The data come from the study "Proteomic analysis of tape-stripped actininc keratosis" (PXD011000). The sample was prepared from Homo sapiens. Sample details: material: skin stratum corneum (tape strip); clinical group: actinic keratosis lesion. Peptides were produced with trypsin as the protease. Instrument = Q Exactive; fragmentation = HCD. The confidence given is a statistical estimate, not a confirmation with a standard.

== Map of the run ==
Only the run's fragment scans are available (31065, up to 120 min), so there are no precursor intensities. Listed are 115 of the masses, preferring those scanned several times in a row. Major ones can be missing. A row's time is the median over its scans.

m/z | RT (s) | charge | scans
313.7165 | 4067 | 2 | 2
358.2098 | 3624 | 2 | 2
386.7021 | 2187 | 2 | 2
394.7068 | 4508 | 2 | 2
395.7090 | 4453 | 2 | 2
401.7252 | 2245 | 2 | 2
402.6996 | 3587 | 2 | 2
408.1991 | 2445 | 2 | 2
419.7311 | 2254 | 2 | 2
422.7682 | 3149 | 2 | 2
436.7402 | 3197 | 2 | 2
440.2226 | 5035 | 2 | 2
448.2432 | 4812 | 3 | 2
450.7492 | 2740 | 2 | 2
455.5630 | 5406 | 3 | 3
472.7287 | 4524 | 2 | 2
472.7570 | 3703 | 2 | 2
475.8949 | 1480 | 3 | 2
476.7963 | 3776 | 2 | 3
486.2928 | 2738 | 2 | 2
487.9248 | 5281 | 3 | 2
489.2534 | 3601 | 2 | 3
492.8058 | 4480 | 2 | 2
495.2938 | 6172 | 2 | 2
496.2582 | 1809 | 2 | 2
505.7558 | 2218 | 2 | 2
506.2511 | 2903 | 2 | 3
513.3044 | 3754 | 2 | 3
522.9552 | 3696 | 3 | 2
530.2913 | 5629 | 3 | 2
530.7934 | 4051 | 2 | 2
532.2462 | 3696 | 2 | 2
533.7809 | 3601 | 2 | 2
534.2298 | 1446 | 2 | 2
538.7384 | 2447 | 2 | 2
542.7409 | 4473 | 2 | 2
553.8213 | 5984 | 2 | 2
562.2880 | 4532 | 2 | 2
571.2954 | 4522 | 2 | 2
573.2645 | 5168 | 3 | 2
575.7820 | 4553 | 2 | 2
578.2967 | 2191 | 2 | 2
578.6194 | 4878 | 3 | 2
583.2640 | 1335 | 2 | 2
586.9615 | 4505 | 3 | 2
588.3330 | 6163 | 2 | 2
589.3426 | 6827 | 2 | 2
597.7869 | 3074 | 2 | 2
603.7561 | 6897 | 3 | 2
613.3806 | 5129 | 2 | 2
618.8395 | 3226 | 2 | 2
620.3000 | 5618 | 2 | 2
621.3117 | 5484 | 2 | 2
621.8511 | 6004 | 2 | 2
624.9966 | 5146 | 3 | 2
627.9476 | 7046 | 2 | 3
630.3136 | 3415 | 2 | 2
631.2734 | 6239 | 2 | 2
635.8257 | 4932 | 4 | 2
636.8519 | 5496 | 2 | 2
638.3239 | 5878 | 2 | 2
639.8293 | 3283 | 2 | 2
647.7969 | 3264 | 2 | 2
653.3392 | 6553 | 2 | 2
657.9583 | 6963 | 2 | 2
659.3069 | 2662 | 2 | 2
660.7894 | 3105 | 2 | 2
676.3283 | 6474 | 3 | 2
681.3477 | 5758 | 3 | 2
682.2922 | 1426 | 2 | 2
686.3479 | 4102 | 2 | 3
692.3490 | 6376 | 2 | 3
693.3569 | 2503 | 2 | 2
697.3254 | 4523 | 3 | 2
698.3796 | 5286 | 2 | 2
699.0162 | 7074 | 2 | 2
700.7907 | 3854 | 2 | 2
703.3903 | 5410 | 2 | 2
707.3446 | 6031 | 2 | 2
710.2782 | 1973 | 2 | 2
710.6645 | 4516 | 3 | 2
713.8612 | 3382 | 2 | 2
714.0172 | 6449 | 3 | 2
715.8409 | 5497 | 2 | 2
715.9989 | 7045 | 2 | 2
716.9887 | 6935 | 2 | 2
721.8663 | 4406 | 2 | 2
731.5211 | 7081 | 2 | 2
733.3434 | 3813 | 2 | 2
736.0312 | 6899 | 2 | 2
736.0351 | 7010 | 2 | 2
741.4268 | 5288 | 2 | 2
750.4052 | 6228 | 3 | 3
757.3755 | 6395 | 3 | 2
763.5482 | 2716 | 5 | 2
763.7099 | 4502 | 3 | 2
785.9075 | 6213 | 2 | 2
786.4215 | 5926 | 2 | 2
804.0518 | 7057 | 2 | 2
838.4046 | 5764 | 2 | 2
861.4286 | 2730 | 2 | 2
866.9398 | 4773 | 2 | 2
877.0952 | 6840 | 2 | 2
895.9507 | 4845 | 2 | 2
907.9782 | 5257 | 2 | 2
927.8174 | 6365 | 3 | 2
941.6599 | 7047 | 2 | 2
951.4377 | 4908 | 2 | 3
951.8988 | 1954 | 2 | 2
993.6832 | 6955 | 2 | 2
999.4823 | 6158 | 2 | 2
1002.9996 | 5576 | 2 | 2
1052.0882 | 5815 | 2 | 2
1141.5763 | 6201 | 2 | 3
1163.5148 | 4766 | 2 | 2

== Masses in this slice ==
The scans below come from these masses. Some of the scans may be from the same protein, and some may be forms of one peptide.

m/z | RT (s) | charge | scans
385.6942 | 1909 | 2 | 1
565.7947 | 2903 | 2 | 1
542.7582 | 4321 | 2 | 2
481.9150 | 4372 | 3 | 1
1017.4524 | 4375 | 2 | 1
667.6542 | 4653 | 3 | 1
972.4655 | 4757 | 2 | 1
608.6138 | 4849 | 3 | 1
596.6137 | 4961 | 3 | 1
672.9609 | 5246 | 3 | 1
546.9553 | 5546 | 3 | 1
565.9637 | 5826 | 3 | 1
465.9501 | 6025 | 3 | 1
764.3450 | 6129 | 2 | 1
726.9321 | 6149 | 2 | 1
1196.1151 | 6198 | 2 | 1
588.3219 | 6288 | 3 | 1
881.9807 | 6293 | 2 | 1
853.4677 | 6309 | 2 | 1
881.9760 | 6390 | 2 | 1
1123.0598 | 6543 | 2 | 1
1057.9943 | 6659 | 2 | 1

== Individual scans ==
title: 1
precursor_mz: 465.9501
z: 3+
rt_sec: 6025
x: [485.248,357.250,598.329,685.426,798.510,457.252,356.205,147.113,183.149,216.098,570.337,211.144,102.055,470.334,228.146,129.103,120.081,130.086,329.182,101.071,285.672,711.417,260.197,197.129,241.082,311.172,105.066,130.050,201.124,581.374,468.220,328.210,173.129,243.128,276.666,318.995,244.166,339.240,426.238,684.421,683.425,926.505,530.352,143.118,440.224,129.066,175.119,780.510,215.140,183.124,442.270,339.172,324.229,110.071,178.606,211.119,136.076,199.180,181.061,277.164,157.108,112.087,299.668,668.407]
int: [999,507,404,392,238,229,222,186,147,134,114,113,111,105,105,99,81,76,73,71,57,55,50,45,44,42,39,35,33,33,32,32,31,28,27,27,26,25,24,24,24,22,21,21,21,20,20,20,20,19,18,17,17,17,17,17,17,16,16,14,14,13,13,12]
Peak labels: 147.113 y1 | 260.197 y2 | 357.250 y3 | 470.334 y4 | 685.426 y6 | 798.510 y7 | 228.146 b2 | 356.205 b3 | 178.606 b3++ | 485.248 b4 | 243.128 b4++ | 598.329 b5 | 299.668 b5++ | 711.417 b6 | 926.505 b8 | 129.103 y1-H2O | 130.086 y1-NH3 | 339.240 y3-H2O | 211.119 b2-NH3 | 468.220 b4-NH3 | 328.210 a3 | 457.252 a4 | 570.337 a5 | 683.425 a6 | 173.129 LS-CO internal | 183.149 LP-CO internal | 201.124 LS internal | 211.144 LP internal | 216.098 SQ internal | 311.172 LSQ-H2O internal | 324.229 LPI internal | 329.182 LSQ internal | 426.238 SQLP internal | 442.270 ILSQ internal | 101.071 imm Q | 102.055 imm E | 112.087 imm R-NH3
Shortlist:
1) RAQEILSQLPIK - confident, 99%
Protein: Glutaredoxin-1 (GLRX, P35754)

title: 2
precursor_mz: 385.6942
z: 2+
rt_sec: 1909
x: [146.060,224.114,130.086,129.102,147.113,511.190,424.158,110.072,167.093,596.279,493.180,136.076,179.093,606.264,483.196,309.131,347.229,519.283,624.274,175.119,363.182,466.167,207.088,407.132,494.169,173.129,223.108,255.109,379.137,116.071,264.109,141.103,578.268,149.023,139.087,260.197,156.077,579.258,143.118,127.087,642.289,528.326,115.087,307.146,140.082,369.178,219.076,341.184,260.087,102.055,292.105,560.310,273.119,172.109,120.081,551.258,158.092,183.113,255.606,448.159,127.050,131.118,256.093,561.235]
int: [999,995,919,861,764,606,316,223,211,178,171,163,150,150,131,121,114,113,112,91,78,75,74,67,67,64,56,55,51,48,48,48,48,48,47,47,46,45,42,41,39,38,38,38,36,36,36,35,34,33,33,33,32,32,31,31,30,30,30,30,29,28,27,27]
Peak labels: nothing assigned
Shortlist: unassigned

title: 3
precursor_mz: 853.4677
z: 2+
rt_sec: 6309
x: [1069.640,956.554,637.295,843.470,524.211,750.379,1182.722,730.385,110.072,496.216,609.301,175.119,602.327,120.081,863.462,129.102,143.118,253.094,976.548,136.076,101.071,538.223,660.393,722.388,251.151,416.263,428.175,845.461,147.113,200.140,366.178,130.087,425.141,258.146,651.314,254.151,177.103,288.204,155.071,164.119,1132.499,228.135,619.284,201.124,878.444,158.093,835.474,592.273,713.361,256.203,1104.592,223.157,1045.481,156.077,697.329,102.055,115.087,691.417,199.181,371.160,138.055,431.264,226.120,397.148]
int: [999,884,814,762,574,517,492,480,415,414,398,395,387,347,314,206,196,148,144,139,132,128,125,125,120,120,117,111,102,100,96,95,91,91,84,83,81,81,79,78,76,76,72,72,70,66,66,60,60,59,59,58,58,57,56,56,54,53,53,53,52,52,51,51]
Peak labels: 175.119 y1 | 288.204 y2 | 416.263 y3 | 602.327 y5 | 730.385 y6 | 843.470 y7 | 956.554 y8 | 1069.640 y9 | 1182.722 y10 | 660.393 y11++ | 524.211 b5 | 637.295 b6 | 750.379 b7 | 863.462 b8 | 976.548 b9 | 158.093 y1-NH3 | 713.361 y6-NH3 | 619.284 b6-H2O | 845.461 b8-H2O | 129.102 a2 | 496.216 a5 | 609.301 a6 | 722.388 a7 | 835.474 a8 | 223.157 HL-CO internal | 251.151 HL internal | 253.094 DH internal | 366.178 DHL internal | 425.141 GDDH internal | 101.071 imm Q | 102.055 imm E | 110.072 imm H
Shortlist:
1) VGDDHLLLLQGEQLR - confident, 99%
Protein: Kallikrein-10 (KLK10, O43240)

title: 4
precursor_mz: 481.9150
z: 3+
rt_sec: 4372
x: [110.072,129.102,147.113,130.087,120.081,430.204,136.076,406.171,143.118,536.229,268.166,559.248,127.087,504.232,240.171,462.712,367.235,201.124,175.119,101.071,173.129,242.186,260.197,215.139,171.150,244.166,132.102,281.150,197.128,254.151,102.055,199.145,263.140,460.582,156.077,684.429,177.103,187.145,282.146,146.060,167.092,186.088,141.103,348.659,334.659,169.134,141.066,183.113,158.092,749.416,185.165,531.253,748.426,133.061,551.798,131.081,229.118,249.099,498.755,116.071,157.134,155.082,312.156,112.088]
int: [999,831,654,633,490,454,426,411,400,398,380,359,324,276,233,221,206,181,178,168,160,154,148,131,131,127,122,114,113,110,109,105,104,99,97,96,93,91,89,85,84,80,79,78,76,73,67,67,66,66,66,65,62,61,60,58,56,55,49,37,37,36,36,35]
Peak labels: 147.113 y1 | 260.197 y2 | 187.145 y3++ | 748.426 y6 | 158.092 b2++ | 430.204 b3 | 559.248 b4 | 348.659 b5++ | 406.171 b6++ | 462.712 b7++ | 536.229 b8++ | 129.102 y1-H2O | 130.087 y1-NH3 | 242.186 y2-H2O | 684.429 y6-CH4SO | 531.253 a4 | 460.582 p-CH4SO+++ | 102.055 imm E | 110.072 imm H | 112.088 imm R-NH3
Shortlist:
1) (cam)-RTDEHDLM(ox)LLK - leaning, 65%
2) none of these - doubtful, 35%
Protein: Kallikrein-10 (KLK10, O43240), if the peptide is right

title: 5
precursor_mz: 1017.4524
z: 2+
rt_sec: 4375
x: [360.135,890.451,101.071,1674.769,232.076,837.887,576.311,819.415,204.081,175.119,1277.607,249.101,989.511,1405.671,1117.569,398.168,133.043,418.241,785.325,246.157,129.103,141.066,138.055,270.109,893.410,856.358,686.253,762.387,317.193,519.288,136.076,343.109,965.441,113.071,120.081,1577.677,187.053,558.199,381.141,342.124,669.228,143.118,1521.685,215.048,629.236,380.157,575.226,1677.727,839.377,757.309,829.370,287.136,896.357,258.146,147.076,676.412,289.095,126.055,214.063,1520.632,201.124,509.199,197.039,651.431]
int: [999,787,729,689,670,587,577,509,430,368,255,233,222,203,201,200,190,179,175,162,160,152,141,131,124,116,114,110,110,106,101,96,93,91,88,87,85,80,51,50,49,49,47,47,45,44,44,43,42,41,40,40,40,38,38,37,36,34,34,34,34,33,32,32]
Peak labels: 175.119 y1 | 246.157 y2 | 317.193 y3 | 418.241 y4 | 519.288 y5 | 576.311 y6 | 762.387 y7 | 819.415 y8 | 890.451 y9 | 989.511 y10 | 1117.569 y11 | 1277.607 y12 | 1405.671 y13 | 1674.769 y16 | 837.887 y16++ | 232.076 b2 | 360.135 b3 | 629.236 b6 | 829.370 y16-NH3++ | 893.410 y17-NH3++ | 214.063 b2-H2O | 342.124 b3-H2O | 343.109 b3-NH3 | 133.043 a1 | 204.081 a2 | 270.109 PGD internal | 289.095 QC(cam) internal | 398.168 QPGD internal | 558.199 PGDQC(cam) internal | 686.253 PGDQC(cam)Q internal | 101.071 imm Q
Shortlist:
1) C(cam)AQPGDQC(cam)QVAGWGTTAAR - confident, 99%
Protein: Kallikrein-10 (KLK10, O43240)

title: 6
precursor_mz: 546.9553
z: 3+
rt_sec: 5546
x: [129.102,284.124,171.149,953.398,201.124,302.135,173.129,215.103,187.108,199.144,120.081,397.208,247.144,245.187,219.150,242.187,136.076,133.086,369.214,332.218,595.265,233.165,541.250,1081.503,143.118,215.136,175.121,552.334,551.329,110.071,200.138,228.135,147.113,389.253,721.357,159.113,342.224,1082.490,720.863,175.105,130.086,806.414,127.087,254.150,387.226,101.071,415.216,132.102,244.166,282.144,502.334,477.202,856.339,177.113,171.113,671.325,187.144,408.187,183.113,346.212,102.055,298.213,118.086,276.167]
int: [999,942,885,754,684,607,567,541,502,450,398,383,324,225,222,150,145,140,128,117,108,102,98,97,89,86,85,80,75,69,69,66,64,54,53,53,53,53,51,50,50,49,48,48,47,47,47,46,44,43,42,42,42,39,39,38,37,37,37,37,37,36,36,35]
Peak labels: 175.121 y1 | 595.265 y4 | 856.339 y6 | 953.398 y7 | 477.202 y7++ | 1081.503 y8 | 541.250 y8++ | 671.325 y10++ | 720.863 y11++ | 199.144 b2 | 298.213 b3 | 171.149 a2 | 346.212 VVF internal | 389.253 FIK internal | 120.081 imm F | 136.076 imm Y
Shortlist:
1) VVVFIKPTC(cam)PYC(cam)R - confident, 99%
Protein: Glutaredoxin-1 (GLRX, P35754)

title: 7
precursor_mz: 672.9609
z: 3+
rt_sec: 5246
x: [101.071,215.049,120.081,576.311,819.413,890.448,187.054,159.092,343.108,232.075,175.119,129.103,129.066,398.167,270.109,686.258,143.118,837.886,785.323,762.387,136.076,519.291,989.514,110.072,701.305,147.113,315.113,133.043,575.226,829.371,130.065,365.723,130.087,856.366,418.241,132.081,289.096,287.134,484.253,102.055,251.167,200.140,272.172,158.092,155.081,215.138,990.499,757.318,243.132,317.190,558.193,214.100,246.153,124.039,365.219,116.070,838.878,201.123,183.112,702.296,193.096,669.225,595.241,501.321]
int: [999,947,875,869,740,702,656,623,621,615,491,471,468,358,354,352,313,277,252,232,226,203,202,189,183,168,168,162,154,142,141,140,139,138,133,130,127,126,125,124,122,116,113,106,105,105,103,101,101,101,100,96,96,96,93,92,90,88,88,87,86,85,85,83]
Against scan 5, this peptide measures about 17.03 Da lighter. Shared peaks include that scan's y4, y5, y6, y7, y8, y9, y10 and y16++. Moved by the same mass: scan 5's b2 to 215.049, b3 to 343.108.
Peak labels: 175.119 y1 | 246.153 y2 | 317.190 y3 | 418.241 y4 | 519.291 y5 | 576.311 y6 | 762.387 y7 | 819.413 y8 | 890.448 y9 | 989.514 y10 | 837.886 y16++ | 215.049 b2 | 343.108 b3 | 158.092 y1-NH3 | 829.371 y16-NH3++ | 187.054 a2 | 315.113 a3 | 129.066 AG internal | 155.081 PG internal | 270.109 PGD internal | 289.096 QC(cam) internal | 398.167 QPGD internal | 686.258 PGDQC(cam)Q internal | 101.071 imm Q | 133.043 imm C(cam) | 159.092 imm W
Shortlist:
1) C(pyrocam)AQPGDQC(cam)QVAGWGTTAAR - leaning, 75%
2) none of these - doubtful, 25%
Protein: Kallikrein-10 (KLK10, O43240), if the peptide is right

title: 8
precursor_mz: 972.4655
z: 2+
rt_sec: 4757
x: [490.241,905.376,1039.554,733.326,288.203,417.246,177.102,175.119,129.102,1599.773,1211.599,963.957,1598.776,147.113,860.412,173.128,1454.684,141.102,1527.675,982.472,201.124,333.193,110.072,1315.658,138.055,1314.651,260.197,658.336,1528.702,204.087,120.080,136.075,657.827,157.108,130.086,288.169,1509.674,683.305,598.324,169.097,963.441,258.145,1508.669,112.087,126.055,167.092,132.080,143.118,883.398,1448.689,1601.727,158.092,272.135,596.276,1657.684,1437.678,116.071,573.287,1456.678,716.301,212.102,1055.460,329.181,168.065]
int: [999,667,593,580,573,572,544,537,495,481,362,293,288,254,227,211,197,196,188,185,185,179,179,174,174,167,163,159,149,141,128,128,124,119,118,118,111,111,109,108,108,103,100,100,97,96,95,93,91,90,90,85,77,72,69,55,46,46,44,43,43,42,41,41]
Peak labels: 175.119 y1 | 288.203 y2 | 417.246 y3 | 1039.554 y9 | 1211.599 y11 | 1454.684 y13 | 490.241 b4 | 733.326 b6 | 905.376 b8 | 1527.675 b14 | 157.108 y1-H2O | 158.092 y1-NH3 | 716.301 b6-NH3 | 1509.674 b14-H2O | 963.957 p-NH3++ | 173.128 TV-CO internal | 201.124 TV internal | 110.072 imm H | 112.087 imm R-NH3 | 120.080 imm F
Shortlist:
1) RAFDQDGDGHITVDELR - fairly confident, 90%
Protein: Calmodulin-like protein 5 (CALML5, Q9NZT1)

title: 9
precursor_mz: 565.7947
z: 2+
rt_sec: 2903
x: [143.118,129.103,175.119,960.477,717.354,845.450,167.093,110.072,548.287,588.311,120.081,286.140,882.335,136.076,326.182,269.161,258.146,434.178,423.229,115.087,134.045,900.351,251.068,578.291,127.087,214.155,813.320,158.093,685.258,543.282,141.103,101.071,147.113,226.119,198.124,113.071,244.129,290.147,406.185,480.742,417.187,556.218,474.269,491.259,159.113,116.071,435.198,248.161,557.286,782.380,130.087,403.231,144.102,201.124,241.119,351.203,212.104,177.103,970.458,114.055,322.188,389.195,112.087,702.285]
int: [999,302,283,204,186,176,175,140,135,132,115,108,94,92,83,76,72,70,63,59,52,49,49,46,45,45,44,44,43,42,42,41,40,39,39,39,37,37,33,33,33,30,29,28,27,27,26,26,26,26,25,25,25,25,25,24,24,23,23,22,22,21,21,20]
Peak labels: 175.119 y1 | 290.147 y2 | 403.231 y3 | 474.269 y4 | 588.311 y5 | 717.354 y6 | 845.450 y7 | 423.229 y7++ | 960.477 y8 | 480.742 y8++ | 286.140 b2 | 543.282 b4 | 158.093 y1-NH3 | 143.118 a1 | 258.146 a2 | 557.286 p-NH3++ | 244.129 DK internal | 112.087 imm R-NH3
Shortlist:
1) (cam)-LDKENAIDR - tentative, 45%
2) (cam)-LDKENALDR - tentative, 45%
Mass alone cannot separate the I and L versions.
Protein: Isoform 2 of Tropomyosin alpha-4 chain (TPM4, P67936-2) (or a close relative)

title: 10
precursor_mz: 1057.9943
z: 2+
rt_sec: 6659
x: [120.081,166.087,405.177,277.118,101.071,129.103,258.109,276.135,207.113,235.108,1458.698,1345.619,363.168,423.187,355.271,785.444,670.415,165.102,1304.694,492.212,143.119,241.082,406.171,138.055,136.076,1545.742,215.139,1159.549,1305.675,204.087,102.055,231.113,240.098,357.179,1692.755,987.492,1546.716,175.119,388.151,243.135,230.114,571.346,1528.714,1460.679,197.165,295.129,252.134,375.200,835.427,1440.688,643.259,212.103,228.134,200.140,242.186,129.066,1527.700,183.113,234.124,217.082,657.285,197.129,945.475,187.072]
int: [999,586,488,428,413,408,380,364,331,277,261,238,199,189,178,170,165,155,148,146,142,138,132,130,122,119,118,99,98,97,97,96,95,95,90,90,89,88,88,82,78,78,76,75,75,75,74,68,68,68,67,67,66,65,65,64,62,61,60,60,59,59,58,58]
Peak labels: 166.087 y1 | 295.129 y2 | 423.187 y3 | 657.285 y5 | 242.186 b2 | 355.271 b3 | 571.346 b5 | 670.415 b6 | 785.444 b7 | 987.492 b9 | 1159.549 b11 | 1345.619 b13 | 1458.698 b14 | 1545.742 b15 | 277.118 y2-H2O | 405.177 y3-H2O | 1440.688 b14-H2O | 1528.714 b15-NH3 | 187.072 GE internal | 207.113 SF-CO internal | 215.139 EI-CO internal | 217.082 SE internal | 230.114 QE-CO internal | 235.108 SF internal | 240.098 QE-H2O internal | 243.135 EI internal | 258.109 QE internal | 276.135 FQ internal | 363.168 SFQ internal | 492.212 SFQE internal | 101.071 imm Q | 102.055 imm E | 120.081 imm F
Shortlist:
1) KLISEVDSDGDGEISFQEF - confident, 99%
Protein: Calmodulin-like protein 5 (CALML5, Q9NZT1)

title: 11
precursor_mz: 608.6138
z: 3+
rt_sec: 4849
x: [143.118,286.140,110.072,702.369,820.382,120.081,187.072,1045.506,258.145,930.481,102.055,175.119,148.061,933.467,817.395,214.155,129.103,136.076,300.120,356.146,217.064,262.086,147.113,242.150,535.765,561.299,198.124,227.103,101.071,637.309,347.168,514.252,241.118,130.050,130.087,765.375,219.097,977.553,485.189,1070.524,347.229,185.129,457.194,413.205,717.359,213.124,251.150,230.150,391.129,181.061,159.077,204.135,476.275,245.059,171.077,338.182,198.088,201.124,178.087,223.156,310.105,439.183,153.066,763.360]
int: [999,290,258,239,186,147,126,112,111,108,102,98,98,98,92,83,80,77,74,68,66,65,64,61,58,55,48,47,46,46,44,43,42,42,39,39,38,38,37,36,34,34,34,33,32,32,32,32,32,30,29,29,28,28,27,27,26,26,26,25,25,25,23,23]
Peak labels: 175.119 y1 | 347.168 y3 | 561.299 y5 | 763.360 y7 | 820.382 y8 | 933.467 y9 | 1070.524 y10 | 535.765 y10++ | 717.359 y13++ | 262.086 b2 | 391.129 b3 | 198.088 b2-CH4SO | 245.059 b2-NH3 | 258.145 LGS internal | 286.140 LGD internal | 338.182 TVH internal | 102.055 imm E | 110.072 imm H | 136.076 imm Y
Shortlist:
1) M(ox)NEYTVHLGSDTLGDR - confident, 99%
Protein: Kallikrein-7 (KLK7, P49862)

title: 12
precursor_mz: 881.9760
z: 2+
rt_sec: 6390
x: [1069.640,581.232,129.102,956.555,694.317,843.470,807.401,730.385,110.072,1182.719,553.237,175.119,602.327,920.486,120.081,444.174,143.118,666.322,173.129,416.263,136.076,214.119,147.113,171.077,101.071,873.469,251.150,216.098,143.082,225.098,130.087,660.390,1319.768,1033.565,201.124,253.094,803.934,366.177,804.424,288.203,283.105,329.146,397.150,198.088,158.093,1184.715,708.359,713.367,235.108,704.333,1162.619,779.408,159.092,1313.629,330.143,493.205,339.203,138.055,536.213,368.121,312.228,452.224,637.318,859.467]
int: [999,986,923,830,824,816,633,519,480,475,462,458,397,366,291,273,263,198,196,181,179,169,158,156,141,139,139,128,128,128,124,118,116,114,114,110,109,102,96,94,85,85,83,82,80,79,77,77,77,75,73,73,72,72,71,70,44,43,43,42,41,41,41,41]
Compared with scan 3, this peptide measures about 57.02 Da heavier. The peaks in common include scan 3's y3, y5, y6, y7, y8, y9, y10 and y11++. Moved by the same mass: scan 3's b5 to 581.232, b6 to 694.317, b7 to 807.401, b8 to 920.486, b9 to 1033.565.
Peak labels: 175.119 y1 | 288.203 y2 | 416.263 y3 | 602.327 y5 | 730.385 y6 | 843.470 y7 | 956.555 y8 | 1069.640 y9 | 1182.719 y10 | 660.390 y11++ | 803.934 y14++ | 214.119 b2 | 329.146 b3 | 444.174 b4 | 581.232 b5 | 694.317 b6 | 807.401 b7 | 920.486 b8 | 1033.565 b9 | 158.093 y1-NH3 | 129.102 a1 | 553.237 a5 | 666.322 a6 | 779.408 a7 | 873.469 p-NH3++ | 225.098 DH-CO internal | 251.150 HL internal | 253.094 DH internal | 366.177 DHL internal | 368.121 DDH internal | 101.071 imm Q | 110.072 imm H
Shortlist:
1) (cam)-VGDDHLLLLQGEQLR - fairly confident, 90%
Protein: Kallikrein-10 (KLK10, O43240)

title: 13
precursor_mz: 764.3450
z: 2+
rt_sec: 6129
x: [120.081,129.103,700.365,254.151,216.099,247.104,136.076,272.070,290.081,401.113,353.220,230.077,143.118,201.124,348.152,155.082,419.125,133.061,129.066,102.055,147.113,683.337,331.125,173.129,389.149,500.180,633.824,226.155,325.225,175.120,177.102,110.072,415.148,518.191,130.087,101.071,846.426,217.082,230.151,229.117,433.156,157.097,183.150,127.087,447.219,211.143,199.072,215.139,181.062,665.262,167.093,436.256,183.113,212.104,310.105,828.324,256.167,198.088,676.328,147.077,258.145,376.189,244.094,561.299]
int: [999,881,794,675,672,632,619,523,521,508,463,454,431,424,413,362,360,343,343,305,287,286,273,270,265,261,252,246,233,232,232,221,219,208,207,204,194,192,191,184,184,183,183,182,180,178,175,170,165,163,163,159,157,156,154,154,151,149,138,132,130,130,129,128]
Peak labels: 133.061 y1 | 247.104 y2 | 348.152 y3 | 447.219 y4 | 700.365 y7 | 290.081 b2 | 419.125 b3 | 518.191 b4 | 665.262 b5 | 828.324 b6 | 230.077 y2-NH3 | 331.125 y3-NH3 | 683.337 y7-NH3 | 272.070 b2-H2O | 401.113 b3-H2O | 500.180 b4-H2O | 102.055 a1 | 127.087 PG-CO internal | 129.103 GV-CO internal | 155.082 PG internal | 157.097 GV internal | 173.129 VT-CO internal | 183.113 VT-H2O internal | 198.088 TN-H2O internal | 201.124 VT internal | 216.099 TN internal | 229.117 EV internal | 254.151 PGV internal | 256.167 GVV internal | 353.220 PGVV internal | 376.189 EVF internal | 389.149 C(cam)EV internal | 120.081 imm F | 136.076 imm Y
Shortlist:
1) EC(cam)EVFYPGVVTNN - confident, 99%
Protein: Kallikrein-10 (KLK10, O43240)

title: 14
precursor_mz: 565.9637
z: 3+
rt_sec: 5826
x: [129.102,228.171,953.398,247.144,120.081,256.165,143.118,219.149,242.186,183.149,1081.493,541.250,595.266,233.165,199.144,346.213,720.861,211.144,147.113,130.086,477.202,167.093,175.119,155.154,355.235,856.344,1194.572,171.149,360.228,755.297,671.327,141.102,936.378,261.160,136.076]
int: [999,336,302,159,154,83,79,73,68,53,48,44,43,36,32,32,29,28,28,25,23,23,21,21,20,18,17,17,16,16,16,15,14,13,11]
Compared with scan 6, this peptide measures about 57.03 Da heavier. Shared peaks include scan 6's y4, y6, y7, y7++, y8, y8++, y10++ and y11++. Shifted by that mass: scan 6's b2 to 256.165, b3 to 355.235.
Peak labels: 175.119 y1 | 595.266 y4 | 755.297 y5 | 856.344 y6 | 953.398 y7 | 477.202 y7++ | 1081.493 y8 | 541.250 y8++ | 1194.572 y9 | 671.327 y10++ | 720.861 y11++ | 256.165 b2 | 355.235 b3 | 936.378 y7-NH3 | 129.102 a1 | 228.171 a2 | 171.149 VV-CO internal | 199.144 VV internal | 219.149 VF-CO internal | 233.165 FI-CO internal | 242.186 IK internal | 247.144 VF internal | 261.160 FI internal | 346.213 VVF internal | 360.228 VFI internal | 120.081 imm F | 136.076 imm Y
Shortlist:
1) (cam)-VVVFIKPTC(cam)PYC(cam)R - leaning, 70%
2) none of these - doubtful, 30%
Protein: Glutaredoxin-1 (GLRX, P35754), if the peptide is right

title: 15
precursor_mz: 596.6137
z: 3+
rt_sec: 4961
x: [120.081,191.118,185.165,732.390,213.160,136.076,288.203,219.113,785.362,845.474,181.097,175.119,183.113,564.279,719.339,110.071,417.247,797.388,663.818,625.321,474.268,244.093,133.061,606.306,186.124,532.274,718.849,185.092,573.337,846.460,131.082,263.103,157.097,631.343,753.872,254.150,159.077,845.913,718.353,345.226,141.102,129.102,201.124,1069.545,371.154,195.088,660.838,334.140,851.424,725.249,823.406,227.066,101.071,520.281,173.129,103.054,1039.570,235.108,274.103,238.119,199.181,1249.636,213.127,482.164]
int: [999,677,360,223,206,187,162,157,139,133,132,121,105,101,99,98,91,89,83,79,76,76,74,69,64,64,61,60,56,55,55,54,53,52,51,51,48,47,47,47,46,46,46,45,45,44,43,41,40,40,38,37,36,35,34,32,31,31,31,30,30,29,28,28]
Relative to scan 8, the neutral mass is about 156.10 Da lighter. Shared peaks include that scan's y1, y2 and y3. Moved by the same mass: scan 8's b4 to 334.140 (b3 here).
Peak labels: 175.119 y1 | 288.203 y2 | 417.247 y3 | 532.274 y4 | 631.343 y5 | 732.390 y6 | 845.474 y7 | 520.281 y9++ | 606.306 y11++ | 663.818 y12++ | 785.362 y14++ | 219.113 b2 | 334.140 b3 | 718.849 y13-H2O++ | 719.339 y13-NH3++ | 191.118 a2 | 173.129 TV-CO internal | 183.113 TV-H2O internal | 195.088 GH internal | 201.124 TV internal | 235.108 FD-CO internal | 244.093 DQ internal | 263.103 FD internal | 101.071 imm Q | 110.071 imm H | 120.081 imm F
Shortlist:
1) AFDQDGDGHITVDELR - confident, 99%
Protein: Calmodulin-like protein 5 (CALML5, Q9NZT1)

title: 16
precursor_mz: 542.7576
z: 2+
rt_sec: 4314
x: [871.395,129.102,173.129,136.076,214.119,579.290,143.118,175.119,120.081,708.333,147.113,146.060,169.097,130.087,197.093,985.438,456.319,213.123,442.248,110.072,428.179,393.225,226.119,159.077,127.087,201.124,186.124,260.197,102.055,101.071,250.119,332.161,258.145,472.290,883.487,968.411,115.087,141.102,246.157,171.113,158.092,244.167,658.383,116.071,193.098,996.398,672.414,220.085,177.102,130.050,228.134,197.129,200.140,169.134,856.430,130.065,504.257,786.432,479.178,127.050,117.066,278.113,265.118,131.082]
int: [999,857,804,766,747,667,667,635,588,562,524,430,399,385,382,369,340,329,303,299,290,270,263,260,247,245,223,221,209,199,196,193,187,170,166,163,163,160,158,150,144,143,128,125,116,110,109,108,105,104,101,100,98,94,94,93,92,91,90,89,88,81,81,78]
Peak labels: 175.119 y1 | 246.157 y2 | 393.225 y3 | 579.290 y4 | 708.333 y5 | 871.395 y6 | 985.438 y7 | 214.119 b2 | 158.092 y1-NH3 | 968.411 y7-NH3 | 197.093 b2-NH3 | 186.124 a2 | 479.178 YEE(cam) internal | 102.055 imm E | 120.081 imm F | 136.076 imm Y
Shortlist:
1) VNYEE(cam)FAR - leaning, 70%
2) none of these - doubtful, 30%
Protein: Calmodulin-like protein 5 (CALML5, Q9NZT1), if the peptide is right

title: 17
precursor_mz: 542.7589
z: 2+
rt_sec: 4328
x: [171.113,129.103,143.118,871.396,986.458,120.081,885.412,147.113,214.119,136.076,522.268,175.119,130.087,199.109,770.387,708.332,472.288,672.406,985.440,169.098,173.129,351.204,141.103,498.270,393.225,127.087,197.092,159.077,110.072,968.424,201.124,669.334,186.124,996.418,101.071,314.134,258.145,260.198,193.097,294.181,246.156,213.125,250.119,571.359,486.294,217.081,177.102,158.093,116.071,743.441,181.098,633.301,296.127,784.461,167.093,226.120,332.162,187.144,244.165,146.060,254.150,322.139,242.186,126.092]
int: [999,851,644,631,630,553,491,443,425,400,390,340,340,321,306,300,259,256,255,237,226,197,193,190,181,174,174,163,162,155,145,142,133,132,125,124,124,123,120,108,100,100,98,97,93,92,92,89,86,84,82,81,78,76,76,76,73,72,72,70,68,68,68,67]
Peak labels: 175.119 y1 | 246.156 y2 | 393.225 y3 | 522.268 y4 | 708.332 y5 | 871.396 y6 | 985.440 y7 | 214.119 b2 | 158.093 y1-NH3 | 197.092 b2-NH3 | 186.124 a2 | 120.081 imm F | 136.076 imm Y
Shortlist:
1) VNYE(cam)EFAR - leaning, 75%
2) none of these - doubtful, 25%
Protein: Calmodulin-like protein 5 (CALML5, Q9NZT1), if the peptide is right

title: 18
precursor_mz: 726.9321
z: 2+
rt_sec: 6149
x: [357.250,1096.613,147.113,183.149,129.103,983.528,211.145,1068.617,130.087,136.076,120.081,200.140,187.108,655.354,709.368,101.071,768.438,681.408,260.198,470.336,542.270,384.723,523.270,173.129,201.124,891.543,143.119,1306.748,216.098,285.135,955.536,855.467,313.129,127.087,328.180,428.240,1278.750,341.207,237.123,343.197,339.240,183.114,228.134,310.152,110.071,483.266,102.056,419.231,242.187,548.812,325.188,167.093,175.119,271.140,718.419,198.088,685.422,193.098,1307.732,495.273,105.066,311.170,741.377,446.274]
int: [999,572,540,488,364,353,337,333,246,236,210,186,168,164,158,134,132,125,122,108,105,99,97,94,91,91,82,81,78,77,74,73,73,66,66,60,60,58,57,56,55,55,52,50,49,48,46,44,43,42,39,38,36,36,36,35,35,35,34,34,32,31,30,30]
Peak labels: 147.113 y1 | 260.198 y2 | 357.250 y3 | 470.336 y4 | 685.422 y6 | 542.270 b4 | 655.354 b5 | 768.438 b6 | 384.723 b6++ | 855.467 b7 | 428.240 b7++ | 983.528 b8 | 1096.613 b9 | 548.812 b9++ | 1306.748 b11 | 129.103 y1-H2O | 130.087 y1-NH3 | 242.187 y2-H2O | 339.240 y3-H2O | 1278.750 y11-H2O | 419.231 b7-H2O++ | 483.266 b8-H2O++ | 955.536 a8 | 1068.617 a9 | 718.419 p-NH3++ | 173.129 LS-CO internal | 183.114 LS-H2O internal | 183.149 LP-CO internal | 198.088 SQ-H2O internal | 201.124 LS internal | 211.145 LP internal | 216.098 SQ internal | 101.071 imm Q
Shortlist:
1) RAQE(cam)ILSQLPIK - doubtful, 30%
2) (cam)-RAQEILSQLPIK - doubtful, 15%
3) none of these - tentative, 55%
The site of the modification is ambiguous.
Protein: Glutaredoxin-1 (GLRX, P35754), if the peptide is right

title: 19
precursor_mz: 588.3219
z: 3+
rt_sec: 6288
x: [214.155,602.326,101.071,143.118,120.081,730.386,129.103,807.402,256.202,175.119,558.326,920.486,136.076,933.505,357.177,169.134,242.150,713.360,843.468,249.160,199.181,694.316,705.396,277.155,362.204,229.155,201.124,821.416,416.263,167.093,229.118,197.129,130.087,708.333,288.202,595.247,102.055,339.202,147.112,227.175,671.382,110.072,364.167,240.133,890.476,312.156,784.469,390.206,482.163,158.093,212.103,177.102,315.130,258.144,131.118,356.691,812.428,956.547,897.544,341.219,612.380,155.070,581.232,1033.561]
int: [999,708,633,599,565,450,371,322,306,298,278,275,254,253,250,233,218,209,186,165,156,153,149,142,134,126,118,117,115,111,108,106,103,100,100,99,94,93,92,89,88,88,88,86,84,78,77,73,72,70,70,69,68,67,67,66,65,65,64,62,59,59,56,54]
Peak labels: 175.119 y1 | 288.202 y2 | 416.263 y3 | 602.326 y5 | 730.386 y6 | 843.468 y7 | 956.547 y8 | 581.232 b5 | 694.316 b6 | 807.402 b7 | 920.486 b8 | 1033.561 b9 | 158.093 y1-NH3 | 713.360 y6-NH3 | 356.691 y6-H2O++ | 129.103 a1 | 315.130 QGE internal | 101.071 imm Q | 102.055 imm E | 110.072 imm H
Shortlist:
1) (cam)-VGDDHLLLLQGEQLR - tentative, 45%
2) VGDDH(cam)LLLLQGEQLR - doubtful, 25%
3) none of these - doubtful, 30%
The site of the modification is ambiguous.
Protein: Kallikrein-10 (KLK10, O43240), if the peptide is right

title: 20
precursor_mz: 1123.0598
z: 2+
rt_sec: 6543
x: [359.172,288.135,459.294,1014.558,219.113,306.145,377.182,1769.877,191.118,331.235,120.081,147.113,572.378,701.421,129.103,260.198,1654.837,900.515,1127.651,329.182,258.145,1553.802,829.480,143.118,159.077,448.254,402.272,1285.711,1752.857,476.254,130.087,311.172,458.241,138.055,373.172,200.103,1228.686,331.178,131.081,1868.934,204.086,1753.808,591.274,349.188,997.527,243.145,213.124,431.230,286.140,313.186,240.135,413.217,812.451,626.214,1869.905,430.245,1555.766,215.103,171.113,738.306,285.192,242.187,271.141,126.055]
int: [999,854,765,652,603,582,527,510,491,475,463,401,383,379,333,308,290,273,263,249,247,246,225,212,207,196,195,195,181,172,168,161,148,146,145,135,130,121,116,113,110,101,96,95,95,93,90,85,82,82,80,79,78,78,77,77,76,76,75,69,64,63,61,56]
Peak labels: 147.113 y1 | 260.198 y2 | 331.235 y3 | 402.272 y4 | 459.294 y5 | 572.378 y6 | 701.421 y7 | 829.480 y8 | 900.515 y9 | 1014.558 y10 | 1127.651 y11 | 1228.686 y12 | 1285.711 y13 | 1553.802 y16 | 1654.837 y17 | 1769.877 y18 | 1868.934 y19 | 219.113 b2 | 306.145 b3 | 377.182 b4 | 476.254 b5 | 591.274 b6 | 129.103 y1-H2O | 130.087 y1-NH3 | 242.187 y2-H2O | 812.451 y8-NH3 | 997.527 y10-NH3 | 1752.857 y18-NH3 | 288.135 b3-H2O | 359.172 b4-H2O | 458.241 b5-H2O | 191.118 a2 | 349.188 a4 | 448.254 a5 | 131.081 SA-CO internal | 143.118 AV-CO internal | 159.077 SA internal | 171.113 AV internal | 200.103 AQ internal | 215.103 VD internal | 240.135 SAV-H2O internal | 258.145 SAV internal | 286.140 AVD internal | 311.172 TIN-H2O internal | 313.186 LGAA internal | 329.182 TIN internal | 373.172 SAVD internal | 120.081 imm F
Shortlist:
1) AFSAVDTD(-h2o)GNGTINAQELGAALK - fairly confident, 85%
2) none of these - doubtful, 15%
Protein: Calmodulin-like protein 5 (CALML5, Q9NZT1)

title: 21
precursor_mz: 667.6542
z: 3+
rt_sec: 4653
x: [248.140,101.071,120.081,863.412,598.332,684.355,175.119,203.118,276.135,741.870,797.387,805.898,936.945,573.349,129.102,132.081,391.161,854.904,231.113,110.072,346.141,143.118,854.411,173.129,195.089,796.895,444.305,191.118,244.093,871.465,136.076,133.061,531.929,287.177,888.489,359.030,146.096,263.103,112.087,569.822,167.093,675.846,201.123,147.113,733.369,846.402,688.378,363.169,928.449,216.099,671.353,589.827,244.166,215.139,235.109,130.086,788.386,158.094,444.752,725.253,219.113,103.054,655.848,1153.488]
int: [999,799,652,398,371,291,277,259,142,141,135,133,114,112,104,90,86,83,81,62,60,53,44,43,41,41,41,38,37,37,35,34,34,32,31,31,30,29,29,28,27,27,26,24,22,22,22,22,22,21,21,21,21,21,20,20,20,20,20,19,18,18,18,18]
Peak labels: 175.119 y1 | 444.305 y3 | 573.349 y4 | 287.177 y4++ | 688.378 y5 | 888.489 y7 | 444.752 y7++ | 569.822 y9++ | 598.332 y10++ | 655.848 y11++ | 684.355 y12++ | 741.870 y13++ | 805.898 y14++ | 863.412 y15++ | 936.945 y16++ | 276.135 b2 | 391.161 b3 | 158.094 y1-NH3 | 671.353 y5-NH3 | 871.465 y7-NH3 | 675.846 y12-NH3++ | 796.895 y14-H2O++ | 797.387 y14-NH3++ | 854.411 y15-H2O++ | 854.904 y15-NH3++ | 101.071 a1 | 248.140 a2 | 363.169 a3 | 167.093 GH-CO internal | 173.129 TV-CO internal | 195.089 GH internal | 201.123 TV internal | 215.139 IT internal | 216.099 DQ-CO internal | 235.109 FD-CO internal | 244.093 DQ internal | 263.103 FD internal | 110.072 imm H | 112.087 imm R-NH3 | 120.081 imm F
Shortlist:
1) (cam)-AFDQDGDGHITVDELRR - fairly confident, 85%
2) none of these - doubtful, 15%
Protein: Calmodulin-like protein 5 (CALML5, Q9NZT1)

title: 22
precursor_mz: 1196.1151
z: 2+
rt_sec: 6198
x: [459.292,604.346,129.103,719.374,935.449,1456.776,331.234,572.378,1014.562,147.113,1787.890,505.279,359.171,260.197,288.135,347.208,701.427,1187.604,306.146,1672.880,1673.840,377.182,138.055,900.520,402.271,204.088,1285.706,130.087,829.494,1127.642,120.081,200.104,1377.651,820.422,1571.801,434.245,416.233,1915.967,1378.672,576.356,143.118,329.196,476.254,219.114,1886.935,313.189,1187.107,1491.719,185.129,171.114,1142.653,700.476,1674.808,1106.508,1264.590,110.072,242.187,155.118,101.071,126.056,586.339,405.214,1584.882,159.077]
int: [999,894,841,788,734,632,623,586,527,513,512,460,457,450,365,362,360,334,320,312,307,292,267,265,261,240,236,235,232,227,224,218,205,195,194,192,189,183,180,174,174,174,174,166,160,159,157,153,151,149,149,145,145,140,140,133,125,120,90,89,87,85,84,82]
Compared with scan 20, this peptide measures about 146.11 Da heavier. The peaks in common include that scan's y5, y6, y7, y8, y9, y10, y11 and y13.
Peak labels: 147.113 y1 | 260.197 y2 | 331.234 y3 | 402.271 y4 | 459.292 y5 | 572.378 y6 | 701.427 y7 | 829.494 y8 | 900.520 y9 | 1014.562 y10 | 1127.642 y11 | 1285.706 y13 | 1456.776 y15 | 1571.801 y16 | 1672.880 y17 | 1787.890 y18 | 1886.935 y19 | 347.208 b3 | 434.245 b4 | 505.279 b5 | 604.346 b6 | 719.374 b7 | 820.422 b8 | 935.449 b9 | 1106.508 b11 | 1264.590 b13 | 1377.651 b14 | 1491.719 b15 | 129.103 y1-H2O | 130.087 y1-NH3 | 242.187 y2-H2O | 329.196 b3-H2O | 416.233 b4-H2O | 586.339 b6-H2O | 1187.107 p-H2O++ | 1187.604 p-NH3++ | 143.118 AV-CO internal | 159.077 SA internal | 171.114 AV internal | 185.129 AL internal | 200.104 AQ internal | 219.114 AF internal | 288.135 AFS-H2O internal | 306.146 AFS internal | 313.189 LGAA internal | 377.182 AFSA internal | 405.214 FSAV internal | 101.071 imm Q | 120.081 imm F
Shortlist:
1) KAFSAVDTDGNGTINAQELGAALK - confident, 99%
Protein: Calmodulin-like protein 5 (CALML5, Q9NZT1)

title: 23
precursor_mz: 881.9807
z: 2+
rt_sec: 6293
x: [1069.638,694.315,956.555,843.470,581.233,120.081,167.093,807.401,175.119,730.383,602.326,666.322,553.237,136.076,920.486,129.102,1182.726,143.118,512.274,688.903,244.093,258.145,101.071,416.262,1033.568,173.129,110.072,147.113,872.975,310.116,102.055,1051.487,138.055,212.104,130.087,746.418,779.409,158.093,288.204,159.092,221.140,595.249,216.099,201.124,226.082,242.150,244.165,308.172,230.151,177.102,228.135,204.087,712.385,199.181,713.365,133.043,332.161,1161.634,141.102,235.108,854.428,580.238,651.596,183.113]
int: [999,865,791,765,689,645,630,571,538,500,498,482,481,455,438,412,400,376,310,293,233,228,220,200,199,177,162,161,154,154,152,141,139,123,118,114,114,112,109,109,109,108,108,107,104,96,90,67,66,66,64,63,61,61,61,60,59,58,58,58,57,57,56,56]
The same precursor as scan 12, but 2 min earlier. A modification may sit on another residue here, which would move the fragments between the two sites. The peaks in common include that scan's y2, y3, y5, y6, y7, y8, y9 and y10.
Peak labels: 175.119 y1 | 288.204 y2 | 416.262 y3 | 602.326 y5 | 730.383 y6 | 843.470 y7 | 956.555 y8 | 1069.638 y9 | 1182.726 y10 | 688.903 y11++ | 746.418 y12++ | 581.233 b5 | 694.315 b6 | 807.401 b7 | 920.486 b8 | 1033.568 b9 | 1161.634 b10 | 158.093 y1-NH3 | 713.365 y6-NH3 | 129.102 a2 | 553.237 a5 | 666.322 a6 | 779.409 a7 | 872.975 p-H2O++ | 242.150 LQ internal | 308.172 H(cam)L internal | 310.116 DH(cam) internal | 101.071 imm Q | 102.055 imm E | 110.072 imm H
Shortlist:
1) VGDDH(cam)LLLLQGEQLR - leaning, 75%
2) none of these - doubtful, 25%
Protein: Kallikrein-10 (KLK10, O43240), if the peptide is right

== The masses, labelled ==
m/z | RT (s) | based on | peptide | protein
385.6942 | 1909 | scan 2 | unknown | -
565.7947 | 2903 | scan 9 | (cam)-LDKENAIDR (I or L uncertain) | TPM4 (or a close relative)
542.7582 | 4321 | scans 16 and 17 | VNYE(cam)EFAR (uncertain) | CALML5, if the peptide is right
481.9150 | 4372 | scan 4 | (cam)-RTDEHDLM(ox)LLK (uncertain) | KLK10, if the peptide is right
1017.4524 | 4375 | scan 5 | C(cam)AQPGDQC(cam)QVAGWGTTAAR | KLK10
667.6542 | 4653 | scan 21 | (cam)-AFDQDGDGHITVDELRR | CALML5
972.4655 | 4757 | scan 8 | RAFDQDGDGHITVDELR | CALML5
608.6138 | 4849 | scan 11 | M(ox)NEYTVHLGSDTLGDR | KLK7
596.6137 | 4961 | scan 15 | AFDQDGDGHITVDELR | CALML5
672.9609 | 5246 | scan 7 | C(pyrocam)AQPGDQC(cam)QVAGWGTTAAR (uncertain) | KLK10, if the peptide is right
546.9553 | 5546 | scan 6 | VVVFIKPTC(cam)PYC(cam)R | GLRX
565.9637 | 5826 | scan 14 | (cam)-VVVFIKPTC(cam)PYC(cam)R (uncertain) | GLRX, if the peptide is right
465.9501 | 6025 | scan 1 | RAQEILSQLPIK | GLRX
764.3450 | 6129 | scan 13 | EC(cam)EVFYPGVVTNN | KLK10
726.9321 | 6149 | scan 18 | RAQE(cam)ILSQLPIK (only a guess) | GLRX, if the peptide is right
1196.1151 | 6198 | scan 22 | KAFSAVDTDGNGTINAQELGAALK | CALML5
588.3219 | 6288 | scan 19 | (cam)-VGDDHLLLLQGEQLR (only a guess) | KLK10, if the peptide is right
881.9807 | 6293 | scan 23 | VGDDH(cam)LLLLQGEQLR (uncertain) | KLK10, if the peptide is right
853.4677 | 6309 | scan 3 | VGDDHLLLLQGEQLR | KLK10
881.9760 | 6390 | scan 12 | (cam)-VGDDHLLLLQGEQLR | KLK10
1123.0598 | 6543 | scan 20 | AFSAVDTD(-h2o)GNGTINAQELGAALK | CALML5
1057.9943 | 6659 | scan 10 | KLISEVDSDGDGEISFQEF | CALML5

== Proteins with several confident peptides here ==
- Scans 1 and 6: 2 peptides of Glutaredoxin-1 (GLRX, P35754). These scans cover residues 15-39 of its 106 residues. Scans 14 and 18 may belong here too.
- Scans 3, 5, 12 and 13: 3 peptides of Kallikrein-10 (KLK10, O43240). These scans cover residues 96-110, 162-180 and 200-212 of its 276 residues. Scans 4, 7, 19 and 23 may belong here too.
- Scans 8, 10, 15, 20, 21 and 22: 6 peptides of Calmodulin-like protein 5 (CALML5, Q9NZT1). These scans cover residues 15-38, 51-69 and 88-105 of its 146 residues. Scans 16 and 17 may belong here too.